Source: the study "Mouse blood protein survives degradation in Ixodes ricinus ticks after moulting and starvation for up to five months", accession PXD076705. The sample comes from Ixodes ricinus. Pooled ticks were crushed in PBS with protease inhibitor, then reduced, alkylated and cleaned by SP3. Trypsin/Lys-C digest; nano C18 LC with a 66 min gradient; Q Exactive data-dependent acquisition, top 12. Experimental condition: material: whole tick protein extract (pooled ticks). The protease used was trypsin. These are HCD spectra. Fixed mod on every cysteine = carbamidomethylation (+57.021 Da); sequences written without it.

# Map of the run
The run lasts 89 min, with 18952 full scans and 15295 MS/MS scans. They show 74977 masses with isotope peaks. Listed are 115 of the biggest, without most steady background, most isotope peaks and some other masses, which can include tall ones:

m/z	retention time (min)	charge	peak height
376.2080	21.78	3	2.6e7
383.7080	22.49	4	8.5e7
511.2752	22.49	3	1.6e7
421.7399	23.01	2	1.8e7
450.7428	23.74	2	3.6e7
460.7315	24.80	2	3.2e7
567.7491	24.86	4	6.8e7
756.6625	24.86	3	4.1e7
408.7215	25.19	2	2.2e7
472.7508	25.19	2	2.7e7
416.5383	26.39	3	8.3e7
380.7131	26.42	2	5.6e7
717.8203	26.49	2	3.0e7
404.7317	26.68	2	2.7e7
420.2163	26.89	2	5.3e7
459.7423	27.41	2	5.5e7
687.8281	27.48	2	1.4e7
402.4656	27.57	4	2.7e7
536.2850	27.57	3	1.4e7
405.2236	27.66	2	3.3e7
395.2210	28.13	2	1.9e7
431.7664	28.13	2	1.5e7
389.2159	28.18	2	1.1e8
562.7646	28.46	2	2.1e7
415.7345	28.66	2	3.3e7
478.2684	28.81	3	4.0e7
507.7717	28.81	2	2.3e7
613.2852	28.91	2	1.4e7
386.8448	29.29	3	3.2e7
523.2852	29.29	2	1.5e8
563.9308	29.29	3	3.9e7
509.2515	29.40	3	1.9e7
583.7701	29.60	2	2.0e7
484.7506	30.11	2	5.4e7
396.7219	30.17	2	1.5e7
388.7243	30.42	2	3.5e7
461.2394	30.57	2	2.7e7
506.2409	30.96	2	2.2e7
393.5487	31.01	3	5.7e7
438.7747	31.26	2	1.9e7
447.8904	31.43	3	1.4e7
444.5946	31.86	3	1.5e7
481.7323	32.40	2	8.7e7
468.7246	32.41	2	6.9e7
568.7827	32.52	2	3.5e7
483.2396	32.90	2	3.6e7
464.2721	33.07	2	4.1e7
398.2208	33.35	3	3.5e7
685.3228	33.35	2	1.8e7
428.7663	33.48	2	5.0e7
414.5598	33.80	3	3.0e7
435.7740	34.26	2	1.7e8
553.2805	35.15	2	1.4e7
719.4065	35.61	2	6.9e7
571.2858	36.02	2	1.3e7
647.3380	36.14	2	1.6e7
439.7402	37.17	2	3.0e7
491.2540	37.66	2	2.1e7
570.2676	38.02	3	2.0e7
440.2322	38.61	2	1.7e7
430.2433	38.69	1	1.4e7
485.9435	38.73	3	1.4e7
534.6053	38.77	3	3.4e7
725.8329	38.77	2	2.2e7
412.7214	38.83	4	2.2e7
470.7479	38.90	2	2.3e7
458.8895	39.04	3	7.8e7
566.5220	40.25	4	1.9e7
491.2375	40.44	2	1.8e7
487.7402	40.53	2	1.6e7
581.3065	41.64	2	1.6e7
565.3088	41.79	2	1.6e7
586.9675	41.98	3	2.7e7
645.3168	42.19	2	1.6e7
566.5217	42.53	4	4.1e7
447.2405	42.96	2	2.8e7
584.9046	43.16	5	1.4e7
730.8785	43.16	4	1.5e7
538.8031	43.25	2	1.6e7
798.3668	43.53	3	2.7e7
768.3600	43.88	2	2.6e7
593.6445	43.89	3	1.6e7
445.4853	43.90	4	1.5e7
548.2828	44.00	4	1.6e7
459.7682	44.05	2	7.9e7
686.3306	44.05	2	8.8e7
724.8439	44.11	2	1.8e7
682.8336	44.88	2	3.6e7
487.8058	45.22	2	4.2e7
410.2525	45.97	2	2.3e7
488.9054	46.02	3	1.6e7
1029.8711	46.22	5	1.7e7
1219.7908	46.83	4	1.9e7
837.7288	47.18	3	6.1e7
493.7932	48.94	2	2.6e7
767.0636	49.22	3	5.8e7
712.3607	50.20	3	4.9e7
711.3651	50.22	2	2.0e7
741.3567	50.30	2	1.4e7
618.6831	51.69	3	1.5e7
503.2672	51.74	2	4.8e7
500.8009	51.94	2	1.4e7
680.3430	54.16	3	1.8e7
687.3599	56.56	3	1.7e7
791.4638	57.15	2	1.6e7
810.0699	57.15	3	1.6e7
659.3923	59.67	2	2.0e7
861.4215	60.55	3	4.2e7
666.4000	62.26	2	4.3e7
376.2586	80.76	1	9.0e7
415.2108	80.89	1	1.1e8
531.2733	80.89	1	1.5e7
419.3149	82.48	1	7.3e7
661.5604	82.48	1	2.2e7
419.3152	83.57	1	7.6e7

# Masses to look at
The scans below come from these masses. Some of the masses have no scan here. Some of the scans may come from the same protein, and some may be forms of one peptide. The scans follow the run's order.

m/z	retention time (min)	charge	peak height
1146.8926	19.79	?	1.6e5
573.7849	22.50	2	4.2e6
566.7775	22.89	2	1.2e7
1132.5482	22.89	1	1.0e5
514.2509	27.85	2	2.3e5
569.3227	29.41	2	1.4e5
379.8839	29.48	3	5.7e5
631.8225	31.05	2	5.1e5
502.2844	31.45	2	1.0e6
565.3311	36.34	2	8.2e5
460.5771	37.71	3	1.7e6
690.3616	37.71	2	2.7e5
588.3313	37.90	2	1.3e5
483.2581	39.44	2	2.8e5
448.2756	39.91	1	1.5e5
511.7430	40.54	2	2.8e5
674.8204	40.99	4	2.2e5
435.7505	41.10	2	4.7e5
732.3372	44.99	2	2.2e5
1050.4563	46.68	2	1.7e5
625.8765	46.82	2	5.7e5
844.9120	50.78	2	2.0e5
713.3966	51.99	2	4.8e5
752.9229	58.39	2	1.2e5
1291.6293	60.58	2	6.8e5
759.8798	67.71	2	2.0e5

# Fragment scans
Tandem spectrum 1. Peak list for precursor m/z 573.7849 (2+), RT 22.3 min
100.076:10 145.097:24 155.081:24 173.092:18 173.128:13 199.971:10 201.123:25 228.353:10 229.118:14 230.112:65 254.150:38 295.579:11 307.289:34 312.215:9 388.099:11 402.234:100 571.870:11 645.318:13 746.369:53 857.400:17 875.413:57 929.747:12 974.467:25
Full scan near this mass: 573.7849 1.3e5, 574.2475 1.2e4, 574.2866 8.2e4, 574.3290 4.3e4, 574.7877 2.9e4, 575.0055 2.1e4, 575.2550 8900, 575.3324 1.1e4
Candidate: ATVETNEPGTK
Match confidence: firm
Fragment ions: {"y4": 402.234, "y8": 875.413, "y7": 746.369, "b3-H2O": 254.150, "int. TV": 201.123, "y9": 974.467, "a2": 145.097, "b2-H2O": 155.081, "b2": 173.092, "y8-H2O": 857.400, "int. VE": 229.118, "y6": 645.318, "int. TV-CO": 173.128}

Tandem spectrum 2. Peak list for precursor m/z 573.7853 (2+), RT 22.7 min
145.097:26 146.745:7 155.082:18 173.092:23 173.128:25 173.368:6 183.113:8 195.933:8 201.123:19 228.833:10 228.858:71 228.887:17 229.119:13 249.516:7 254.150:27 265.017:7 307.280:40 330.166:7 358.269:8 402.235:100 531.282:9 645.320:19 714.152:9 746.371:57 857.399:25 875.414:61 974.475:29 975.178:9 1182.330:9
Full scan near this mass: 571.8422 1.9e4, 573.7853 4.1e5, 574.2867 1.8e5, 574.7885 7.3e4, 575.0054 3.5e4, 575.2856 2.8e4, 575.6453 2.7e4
Same precursor as scan 1 and at about the same time. Shared peaks include that scan's b2, y4, y6, y7, y8 and y9.
Candidate: ATVETNEPGTK
Match confidence: firm
Fragment ions: {"y4": 402.235, "y8": 875.414, "y7": 746.371, "y9": 974.475, "b3-H2O": 254.150, "a2": 145.097, "y8-H2O": 857.399, "int. TV-CO": 173.128, "b2": 173.092, "y6": 645.320, "int. TV": 201.123, "b2-H2O": 155.082, "int. VE": 229.119, "y5": 531.282, "int. TV-H2O": 183.113, "int. TVE": 330.166}

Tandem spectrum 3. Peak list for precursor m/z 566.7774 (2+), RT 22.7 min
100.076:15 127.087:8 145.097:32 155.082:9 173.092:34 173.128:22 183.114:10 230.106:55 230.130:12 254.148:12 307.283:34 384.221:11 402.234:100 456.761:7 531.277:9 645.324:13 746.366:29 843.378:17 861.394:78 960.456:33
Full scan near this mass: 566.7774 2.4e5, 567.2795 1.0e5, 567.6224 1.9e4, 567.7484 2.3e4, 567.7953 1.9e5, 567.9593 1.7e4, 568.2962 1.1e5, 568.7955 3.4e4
Candidate: ATVDTNEPGTK
Match confidence: firm
Fragment ions: {"y4": 402.234, "y8": 861.394, "b2": 173.092, "y9": 960.456, "a2": 145.097, "y7": 746.366, "y8-H2O": 843.378, "y6": 645.324, "b3-H2O": 254.148, "y4-H2O": 384.221, "y5": 531.277, "b2-H2O": 155.082}

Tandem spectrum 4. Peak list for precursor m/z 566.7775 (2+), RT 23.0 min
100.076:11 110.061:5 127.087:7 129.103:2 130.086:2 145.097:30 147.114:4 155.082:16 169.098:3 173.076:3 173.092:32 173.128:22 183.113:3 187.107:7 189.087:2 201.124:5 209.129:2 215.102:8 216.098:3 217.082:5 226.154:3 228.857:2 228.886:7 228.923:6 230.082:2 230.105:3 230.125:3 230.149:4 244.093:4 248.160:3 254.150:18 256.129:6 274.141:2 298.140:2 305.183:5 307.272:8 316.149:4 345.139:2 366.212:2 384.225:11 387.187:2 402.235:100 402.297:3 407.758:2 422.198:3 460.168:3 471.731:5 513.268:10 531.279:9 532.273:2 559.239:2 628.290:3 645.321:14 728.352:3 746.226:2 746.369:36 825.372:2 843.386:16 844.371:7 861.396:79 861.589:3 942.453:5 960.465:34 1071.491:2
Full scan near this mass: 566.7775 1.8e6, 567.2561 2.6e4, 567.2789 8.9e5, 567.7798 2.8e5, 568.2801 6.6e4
Same precursor as scan 3 and at about the same time. Recurring here: that scan's b2, y4, y5, y6, y7, y8 and y9.
Candidate: ATVDTNEPGTK
Match confidence: firm
Fragment ions: {"y4": 402.235, "y8": 861.396, "y7": 746.369, "y9": 960.465, "b2": 173.092, "a2": 145.097, "int. TV-CO": 173.128, "b3-H2O": 254.150, "y8-H2O": 843.386, "b2-H2O": 155.082, "y6": 645.321, "y4-H2O": 384.225, "y5-H2O": 513.268, "y5": 531.279, "int. VD": 215.102, "y8-NH3": 844.371, "int. VD-CO": 187.107, "int. PGT": 256.129, "int. TV": 201.124, "y9-H2O^2": 471.731, "y9-H2O": 942.453, "y3": 305.183, "int. DT": 217.082, "y1": 147.114, "y2-H2O": 230.149, "int. NE": 244.093, "int. TVD": 316.149, "y2": 248.160, "int. DTNE": 460.168, "int. TN": 216.098, "y8-H2O^2": 422.198, "int. TV-H2O": 183.113, "y7-H2O": 728.352, "y6-NH3": 628.290, "y1-H2O": 129.103, "int. TVD-H2O": 298.140, "int. TNE": 345.139, "y1-NH3": 130.086, "int. DT-CO": 189.087, "b4": 387.187}

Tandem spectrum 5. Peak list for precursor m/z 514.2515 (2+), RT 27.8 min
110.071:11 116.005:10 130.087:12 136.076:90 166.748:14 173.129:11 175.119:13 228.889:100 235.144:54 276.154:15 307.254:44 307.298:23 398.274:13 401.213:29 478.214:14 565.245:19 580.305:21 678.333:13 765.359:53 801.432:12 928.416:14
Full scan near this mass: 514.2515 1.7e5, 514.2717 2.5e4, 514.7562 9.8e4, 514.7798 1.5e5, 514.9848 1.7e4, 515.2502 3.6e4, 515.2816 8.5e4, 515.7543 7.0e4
Candidate: VYSISSDEK
Match confidence: firm
Fragment ions: {"Y immonium": 136.076, "a2": 235.144, "y7": 765.359, "y5": 565.245, "y2": 276.154, "y4": 478.214, "y8": 928.416, "y6": 678.333, "y1-NH3": 130.087}

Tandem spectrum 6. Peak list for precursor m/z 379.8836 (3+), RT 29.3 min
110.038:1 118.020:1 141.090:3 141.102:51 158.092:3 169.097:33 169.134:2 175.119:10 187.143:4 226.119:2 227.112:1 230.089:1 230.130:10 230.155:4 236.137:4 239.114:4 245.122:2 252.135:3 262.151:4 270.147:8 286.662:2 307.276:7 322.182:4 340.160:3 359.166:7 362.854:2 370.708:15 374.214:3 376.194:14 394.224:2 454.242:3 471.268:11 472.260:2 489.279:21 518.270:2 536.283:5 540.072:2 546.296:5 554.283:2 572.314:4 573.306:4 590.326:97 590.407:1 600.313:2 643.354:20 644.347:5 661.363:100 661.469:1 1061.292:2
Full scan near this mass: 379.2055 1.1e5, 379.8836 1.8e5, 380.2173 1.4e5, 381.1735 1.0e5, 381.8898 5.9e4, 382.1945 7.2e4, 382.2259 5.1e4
Candidate: THTLTLPQAR
Match confidence: good
Fragment ions: {"y4": 471.268, "y1": 175.119, "b5-H2O": 536.283, "b2": 239.114, "y4^2": 236.137, "y3": 374.214, "b3": 340.160, "y1-NH3": 158.092, "y4-NH3": 454.242}

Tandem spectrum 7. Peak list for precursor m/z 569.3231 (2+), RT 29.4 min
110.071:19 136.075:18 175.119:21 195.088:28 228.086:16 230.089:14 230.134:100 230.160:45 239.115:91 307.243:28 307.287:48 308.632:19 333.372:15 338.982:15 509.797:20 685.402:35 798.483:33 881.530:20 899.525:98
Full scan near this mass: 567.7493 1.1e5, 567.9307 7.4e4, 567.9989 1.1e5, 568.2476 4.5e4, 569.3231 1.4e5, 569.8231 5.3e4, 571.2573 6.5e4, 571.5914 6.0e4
Candidate: THTLTLPQAR
Match confidence: good
Fragment ions: {"y8": 899.525, "b2": 239.115, "y6": 685.402, "y7": 798.483, "y1": 175.119, "y8-H2O": 881.530, "y9-H2O^2": 509.797, "H immonium": 110.071}

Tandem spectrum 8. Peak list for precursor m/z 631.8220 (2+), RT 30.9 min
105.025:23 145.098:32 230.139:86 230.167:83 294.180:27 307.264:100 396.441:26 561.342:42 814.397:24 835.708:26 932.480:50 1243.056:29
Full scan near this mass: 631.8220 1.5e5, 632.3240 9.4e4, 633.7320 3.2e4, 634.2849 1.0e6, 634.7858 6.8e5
Candidate: SATAGEGQPAVFK
Match confidence: good
Fragment ions: {"y9": 932.480, "y5": 561.342, "y2": 294.180}

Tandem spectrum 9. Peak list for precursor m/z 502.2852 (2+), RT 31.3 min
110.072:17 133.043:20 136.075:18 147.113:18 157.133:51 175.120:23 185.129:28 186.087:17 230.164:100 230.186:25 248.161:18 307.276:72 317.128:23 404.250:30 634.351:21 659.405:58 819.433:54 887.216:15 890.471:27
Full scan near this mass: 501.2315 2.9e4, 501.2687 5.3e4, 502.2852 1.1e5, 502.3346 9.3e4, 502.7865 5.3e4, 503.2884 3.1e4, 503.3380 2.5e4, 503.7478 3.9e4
Candidate: LACGVVGVTK
Match confidence: good
Fragment ions: {"y7": 659.405, "y8": 819.433, "a2": 157.133, "y4": 404.250, "b2": 185.129, "y9": 890.471, "int. CGV": 317.128, "C(cam) immonium": 133.043, "y2": 248.161, "y1": 147.113}

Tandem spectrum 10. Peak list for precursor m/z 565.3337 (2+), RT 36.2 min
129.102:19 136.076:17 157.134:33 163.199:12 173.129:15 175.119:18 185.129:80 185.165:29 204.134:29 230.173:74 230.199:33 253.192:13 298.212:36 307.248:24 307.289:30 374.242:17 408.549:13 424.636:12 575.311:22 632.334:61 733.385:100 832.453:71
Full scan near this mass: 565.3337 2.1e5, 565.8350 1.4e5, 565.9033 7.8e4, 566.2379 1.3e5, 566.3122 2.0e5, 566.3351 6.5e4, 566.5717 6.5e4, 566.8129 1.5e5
Candidate: LAIVTGGGSGIGK
Match confidence: firm
Fragment ions: {"y9": 733.385, "b2": 185.129, "y10": 832.453, "y8": 632.334, "b3": 298.212, "a2": 157.134, "y2": 204.134, "y7": 575.311, "y1-H2O": 129.102, "y4": 374.242}

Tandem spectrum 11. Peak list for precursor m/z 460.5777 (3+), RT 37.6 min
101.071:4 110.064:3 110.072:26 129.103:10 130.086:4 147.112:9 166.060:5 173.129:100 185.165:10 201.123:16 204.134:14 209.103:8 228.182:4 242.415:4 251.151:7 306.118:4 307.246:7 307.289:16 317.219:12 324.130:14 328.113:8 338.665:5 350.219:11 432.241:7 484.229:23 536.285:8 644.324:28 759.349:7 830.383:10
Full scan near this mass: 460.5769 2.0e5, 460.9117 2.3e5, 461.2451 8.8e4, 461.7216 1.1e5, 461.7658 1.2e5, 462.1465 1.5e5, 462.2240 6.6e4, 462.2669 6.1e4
Candidate: SLVIHADPDDLGK
Match confidence: firm
Fragment ions: {"a2": 173.129, "y6": 644.324, "H immonium": 110.072, "y9^2": 484.229, "b2": 201.123, "int. HAD": 324.130, "y2": 204.134, "y3": 317.219, "int. VIH": 350.219, "y1-H2O": 129.103, "y8": 830.383, "y1": 147.112, "int. HA": 209.103, "int. DPD": 328.113, "y7": 759.349, "int. IH": 251.151, "y4": 432.241, "y1-NH3": 130.086}

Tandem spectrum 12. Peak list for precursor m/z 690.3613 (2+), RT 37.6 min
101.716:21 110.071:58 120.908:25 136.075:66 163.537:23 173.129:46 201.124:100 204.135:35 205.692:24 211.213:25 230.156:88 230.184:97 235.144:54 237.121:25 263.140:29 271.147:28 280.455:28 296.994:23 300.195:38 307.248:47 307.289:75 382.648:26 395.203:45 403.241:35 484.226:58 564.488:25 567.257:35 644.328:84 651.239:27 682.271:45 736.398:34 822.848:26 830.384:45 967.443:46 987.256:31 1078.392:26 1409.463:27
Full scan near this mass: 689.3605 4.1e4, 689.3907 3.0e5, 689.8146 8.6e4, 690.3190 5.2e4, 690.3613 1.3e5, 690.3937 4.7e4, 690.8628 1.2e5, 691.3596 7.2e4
Same neutral mass as scan 11, at another charge and at about the same time. Recurring here: scan 11's b2, y2, y6, y8 and y9^2.
Candidate: SLVIHADPDDLGK
Match confidence: firm
Fragment ions: {"b2": 201.124, "y6": 644.328, "y9^2": 484.226, "H immonium": 110.071, "a2": 173.129, "y9": 967.443, "y8": 830.384, "b3": 300.195, "y2": 204.135, "b7": 736.398}

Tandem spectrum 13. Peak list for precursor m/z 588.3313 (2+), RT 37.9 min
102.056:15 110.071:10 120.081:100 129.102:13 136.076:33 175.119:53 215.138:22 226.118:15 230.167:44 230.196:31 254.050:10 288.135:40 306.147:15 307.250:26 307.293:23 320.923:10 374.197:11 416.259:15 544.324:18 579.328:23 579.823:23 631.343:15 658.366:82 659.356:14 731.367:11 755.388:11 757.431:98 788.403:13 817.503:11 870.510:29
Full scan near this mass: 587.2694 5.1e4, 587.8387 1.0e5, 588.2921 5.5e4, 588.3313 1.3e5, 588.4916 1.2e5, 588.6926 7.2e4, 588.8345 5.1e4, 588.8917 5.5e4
Candidate: GTFLVNQAAVR
Match confidence: firm
Fragment ions: {"F immonium": 120.081, "y7": 757.431, "y6": 658.366, "y1": 175.119, "b3-H2O": 288.135, "y8": 870.510, "precursor-NH3^2": 579.823, "precursor-H2O^2": 579.328, "y5": 544.324, "b3": 306.147, "y4": 416.259}

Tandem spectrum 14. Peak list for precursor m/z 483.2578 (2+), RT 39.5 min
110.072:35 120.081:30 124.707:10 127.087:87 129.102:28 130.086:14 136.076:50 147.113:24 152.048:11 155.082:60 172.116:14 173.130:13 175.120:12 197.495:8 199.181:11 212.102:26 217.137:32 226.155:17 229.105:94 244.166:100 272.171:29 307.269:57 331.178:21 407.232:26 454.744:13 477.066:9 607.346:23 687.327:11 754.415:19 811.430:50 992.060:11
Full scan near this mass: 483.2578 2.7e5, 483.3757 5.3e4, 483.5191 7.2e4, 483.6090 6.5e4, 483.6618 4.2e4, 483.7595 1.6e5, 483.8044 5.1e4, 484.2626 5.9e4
Candidate: GPGFSIYPK
Match confidence: firm
Fragment ions: {"y2": 244.166, "a2": 127.087, "b2": 155.082, "y7": 811.430, "Y immonium": 136.076, "F immonium": 120.081, "y1-H2O": 129.102, "b3": 212.102, "y3": 407.232, "y1": 147.113, "y5": 607.346, "y6": 754.415, "y2-H2O": 226.155, "y1-NH3": 130.086, "y8^2": 454.744}

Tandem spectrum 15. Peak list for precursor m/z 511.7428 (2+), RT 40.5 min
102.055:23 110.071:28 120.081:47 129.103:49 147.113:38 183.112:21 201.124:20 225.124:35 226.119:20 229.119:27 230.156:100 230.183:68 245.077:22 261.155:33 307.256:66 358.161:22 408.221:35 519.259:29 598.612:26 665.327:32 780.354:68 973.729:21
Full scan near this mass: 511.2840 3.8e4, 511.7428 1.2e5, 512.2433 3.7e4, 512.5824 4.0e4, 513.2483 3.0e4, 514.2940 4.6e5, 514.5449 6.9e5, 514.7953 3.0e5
Candidate: [Acetyl]-SLDEQFNK
Match confidence: firm
Fragment ions: {"y6": 780.354, "y1-H2O": 129.103, "F immonium": 120.081, "y1": 147.113, "y3": 408.221, "b2-H2O": 225.124, "y2": 261.155, "y5": 665.327, "y4-NH3": 519.259, "int. LD": 229.119, "a1": 102.055, "b3": 358.161, "int. DE": 245.077, "int. LD-CO": 201.124}

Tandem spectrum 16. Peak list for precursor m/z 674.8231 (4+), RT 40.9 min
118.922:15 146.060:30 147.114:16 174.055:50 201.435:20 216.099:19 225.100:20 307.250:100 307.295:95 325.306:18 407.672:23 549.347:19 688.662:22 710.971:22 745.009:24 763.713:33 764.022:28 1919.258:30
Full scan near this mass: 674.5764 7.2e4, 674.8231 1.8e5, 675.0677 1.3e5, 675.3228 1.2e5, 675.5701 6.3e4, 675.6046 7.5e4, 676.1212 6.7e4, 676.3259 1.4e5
Candidate: unidentified

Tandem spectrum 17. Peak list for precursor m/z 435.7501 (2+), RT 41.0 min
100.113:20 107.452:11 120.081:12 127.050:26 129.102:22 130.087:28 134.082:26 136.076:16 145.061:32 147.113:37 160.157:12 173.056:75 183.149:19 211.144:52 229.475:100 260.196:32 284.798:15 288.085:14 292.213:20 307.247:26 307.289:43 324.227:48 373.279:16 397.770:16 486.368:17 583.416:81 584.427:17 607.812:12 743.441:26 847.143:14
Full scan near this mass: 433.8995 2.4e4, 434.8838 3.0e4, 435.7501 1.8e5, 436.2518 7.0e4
Candidate: DGDPLLLK
Match confidence: firm
Fragment ions: {"y5": 583.416, "b2": 173.056, "int. PLL": 324.227, "y1": 147.113, "y2": 260.196, "a2": 145.061, "y1-NH3": 130.087, "y1-H2O": 129.102, "y5^2": 292.213, "y4": 486.368, "y3": 373.279, "b3": 288.085}

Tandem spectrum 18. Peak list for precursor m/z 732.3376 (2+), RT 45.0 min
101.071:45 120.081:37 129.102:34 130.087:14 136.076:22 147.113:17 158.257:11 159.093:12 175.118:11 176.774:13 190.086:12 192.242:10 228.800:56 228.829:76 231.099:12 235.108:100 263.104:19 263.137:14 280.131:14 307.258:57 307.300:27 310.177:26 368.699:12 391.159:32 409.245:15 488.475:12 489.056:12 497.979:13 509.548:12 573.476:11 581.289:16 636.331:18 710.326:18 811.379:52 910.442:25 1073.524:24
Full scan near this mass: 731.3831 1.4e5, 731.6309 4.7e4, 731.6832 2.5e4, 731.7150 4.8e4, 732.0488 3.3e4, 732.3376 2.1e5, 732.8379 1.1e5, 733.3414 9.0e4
Candidate: DFQYVTEGDVYK
Match confidence: firm
Fragment ions: {"a2": 235.108, "y7": 811.379, "Q immonium": 101.071, "F immonium": 120.081, "y1-H2O": 129.102, "b3": 391.159, "y2": 310.177, "y8": 910.442, "y9": 1073.524, "Y immonium": 136.076, "b2": 263.104, "y6": 710.326, "y1": 147.113, "y5": 581.289, "y3": 409.245, "y1-NH3": 130.087, "int. YV": 263.137}

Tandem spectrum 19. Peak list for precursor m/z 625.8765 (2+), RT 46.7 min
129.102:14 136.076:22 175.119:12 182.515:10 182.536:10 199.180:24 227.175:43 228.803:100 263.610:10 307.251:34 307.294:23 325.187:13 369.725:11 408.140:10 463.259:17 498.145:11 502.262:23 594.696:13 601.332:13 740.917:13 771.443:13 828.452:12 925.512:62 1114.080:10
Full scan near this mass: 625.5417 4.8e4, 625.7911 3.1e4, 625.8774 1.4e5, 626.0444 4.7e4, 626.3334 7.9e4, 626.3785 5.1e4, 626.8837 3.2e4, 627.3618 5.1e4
Candidate: LLVPGGIVPETR
Match confidence: firm
Fragment ions: {"y9": 925.512, "b2": 227.175, "a2": 199.180, "y4": 502.262, "y9^2": 463.259, "y7": 771.443, "y5": 601.332, "int. PGGI": 325.187, "y1": 175.119, "y8": 828.452}

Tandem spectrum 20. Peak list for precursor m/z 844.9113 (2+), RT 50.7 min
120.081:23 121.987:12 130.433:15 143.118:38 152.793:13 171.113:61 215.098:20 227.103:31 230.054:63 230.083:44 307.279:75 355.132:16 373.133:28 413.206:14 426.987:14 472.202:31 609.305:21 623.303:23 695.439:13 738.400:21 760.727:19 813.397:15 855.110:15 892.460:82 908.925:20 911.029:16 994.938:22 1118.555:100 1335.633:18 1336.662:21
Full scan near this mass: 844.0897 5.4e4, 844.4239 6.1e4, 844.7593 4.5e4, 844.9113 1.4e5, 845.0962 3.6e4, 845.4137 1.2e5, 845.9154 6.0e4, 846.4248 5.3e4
Candidate: AVVDGEPEPSVEWFK
Match confidence: good
Fragment ions: {"y9": 1118.555, "y7": 892.460, "b2": 171.113, "a2": 143.118, "F immonium": 120.081, "y4": 609.305, "int. EPSV": 413.206}

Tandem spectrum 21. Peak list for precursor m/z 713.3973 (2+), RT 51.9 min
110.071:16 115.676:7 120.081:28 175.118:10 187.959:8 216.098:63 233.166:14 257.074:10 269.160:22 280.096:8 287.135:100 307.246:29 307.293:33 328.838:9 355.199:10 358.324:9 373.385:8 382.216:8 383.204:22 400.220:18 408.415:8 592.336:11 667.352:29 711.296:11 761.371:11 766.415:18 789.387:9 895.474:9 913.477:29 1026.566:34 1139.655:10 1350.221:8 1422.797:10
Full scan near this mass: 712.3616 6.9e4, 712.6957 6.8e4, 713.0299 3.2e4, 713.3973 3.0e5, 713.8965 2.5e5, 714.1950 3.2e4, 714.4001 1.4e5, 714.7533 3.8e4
Candidate: TNAILFVGQVNHL
Match confidence: firm
Fragment ions: {"b3": 287.135, "b2": 216.098, "y9": 1026.566, "y8": 913.477, "y6": 667.352, "F immonium": 120.081, "y2": 269.160, "y3": 383.204, "y7": 766.415, "b4": 400.220, "H immonium": 110.071, "y10": 1139.655}

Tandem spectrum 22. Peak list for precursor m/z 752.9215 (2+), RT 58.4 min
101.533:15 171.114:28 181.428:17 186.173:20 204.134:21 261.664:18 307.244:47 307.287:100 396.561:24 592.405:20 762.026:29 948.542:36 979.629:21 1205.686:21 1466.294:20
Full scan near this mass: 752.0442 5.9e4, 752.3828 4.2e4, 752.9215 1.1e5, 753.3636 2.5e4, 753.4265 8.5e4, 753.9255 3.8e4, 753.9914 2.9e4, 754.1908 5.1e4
Candidate: VAEGSIVNIASIFGK
Match confidence: good
Fragment ions: {"y9": 948.542, "b2": 171.114, "y12": 1205.686, "y2": 204.134}

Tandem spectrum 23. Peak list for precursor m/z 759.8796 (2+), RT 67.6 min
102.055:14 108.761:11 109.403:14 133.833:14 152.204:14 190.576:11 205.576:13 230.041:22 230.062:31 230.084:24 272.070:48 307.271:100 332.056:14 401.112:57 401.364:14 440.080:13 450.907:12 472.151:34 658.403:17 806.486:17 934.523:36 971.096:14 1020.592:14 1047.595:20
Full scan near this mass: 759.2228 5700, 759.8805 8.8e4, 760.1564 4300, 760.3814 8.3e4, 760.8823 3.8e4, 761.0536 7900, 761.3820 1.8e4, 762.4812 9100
Candidate: [Gln->pyro-Glu]-QCELAILPTFESK
Match confidence: tentative
Fragment ions: {"b3": 401.112, "b2": 272.070, "y8": 934.523, "E immonium": 102.055}

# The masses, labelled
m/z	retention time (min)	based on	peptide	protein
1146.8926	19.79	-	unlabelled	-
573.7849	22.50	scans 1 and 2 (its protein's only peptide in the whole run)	ATVETNEPGTK	Putative cuticle protein (A0A0K8RA53) (rests on one peptide)
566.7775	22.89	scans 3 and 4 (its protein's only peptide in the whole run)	ATVDTNEPGTK	Putative cuticle protein (A0A0K8RN13) (rests on one peptide)
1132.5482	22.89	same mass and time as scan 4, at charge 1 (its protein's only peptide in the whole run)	ATVDTNEPGTK	Putative cuticle protein (A0A0K8RN13) (rests on one peptide)
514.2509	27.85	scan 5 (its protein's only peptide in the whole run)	VYSISSDEK	Putative cathepsin b-like cysteine protease form 1 (A0A090XD06) (rests on one peptide)
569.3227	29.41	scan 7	THTLTLPQAR	Putative bent (V5GHA0)
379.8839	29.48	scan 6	THTLTLPQAR	Putative bent (V5GHA0)
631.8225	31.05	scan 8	SATAGEGQPAVFK	Putative bent (V5GHA0)
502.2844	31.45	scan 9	LACGVVGVTK	Superoxide dismutase [Cu-Zn] (A0A0K8RHC8)
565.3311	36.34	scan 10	LAIVTGGGSGIGK	(3R)-3-hydroxyacyl-CoA dehydrogenase (V5IJD8)
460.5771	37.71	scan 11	SLVIHADPDDLGK	Superoxide dismutase [Cu-Zn] (A0A0K8RHC8)
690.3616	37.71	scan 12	SLVIHADPDDLGK	Superoxide dismutase [Cu-Zn] (A0A0K8RHC8)
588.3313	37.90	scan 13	GTFLVNQAAVR	(3R)-3-hydroxyacyl-CoA dehydrogenase (V5IJD8)
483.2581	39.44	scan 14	GPGFSIYPK	Putative bent (V5GHA0)
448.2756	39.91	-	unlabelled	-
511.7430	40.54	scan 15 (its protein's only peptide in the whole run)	[Acetyl]-SLDEQFNK	Putative acyl-coa-binding protein (A0A0K8RE68) (rests on one peptide)
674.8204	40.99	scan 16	unlabelled	-
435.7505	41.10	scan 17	DGDPLLLK	Putative bent (V5GHA0)
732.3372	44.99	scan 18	DFQYVTEGDVYK	Putative bent (V5GHA0)
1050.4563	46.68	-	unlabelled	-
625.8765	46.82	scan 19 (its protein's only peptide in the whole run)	LLVPGGIVPETR	Putative endoribonuclease l-psp (V5IBI0) (rests on one peptide)
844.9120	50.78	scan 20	AVVDGEPEPSVEWFK	Putative bent (V5GHA0)
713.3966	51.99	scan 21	TNAILFVGQVNHL	Iripin-3 (A0A0K8RCY5)
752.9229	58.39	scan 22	VAEGSIVNIASIFGK	a variant or close relative of (3R)-3-hydroxyacyl-CoA dehydrogenase (V5IJD8)
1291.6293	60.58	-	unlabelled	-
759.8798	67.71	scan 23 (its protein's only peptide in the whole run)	[Gln->pyro-Glu]-QCELAILPTFESK (only a guess)	Putative endonuclease/reverse transcriptase ixodes scapularis endonuclease/reverse transcriptase (A0A090XAY0), if the peptide is right (rests on one peptide)

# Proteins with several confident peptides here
- Scans 6, 7, 8, 14, 17, 18 and 20: 6 peptides of Putative bent (V5GHA0). These scans cover residues 641-663, 780-791, 833-854 and 887-896 of its 929 residues.
- Scans 9, 11 and 12: 2 peptides of Superoxide dismutase [Cu-Zn] (A0A0K8RHC8). These scans cover residues 117-129 and 145-154 of its 154 residues.
- Scans 10, 13 and 22: 3 peptides of (3R)-3-hydroxyacyl-CoA dehydrogenase (V5IJD8) or of its close relatives.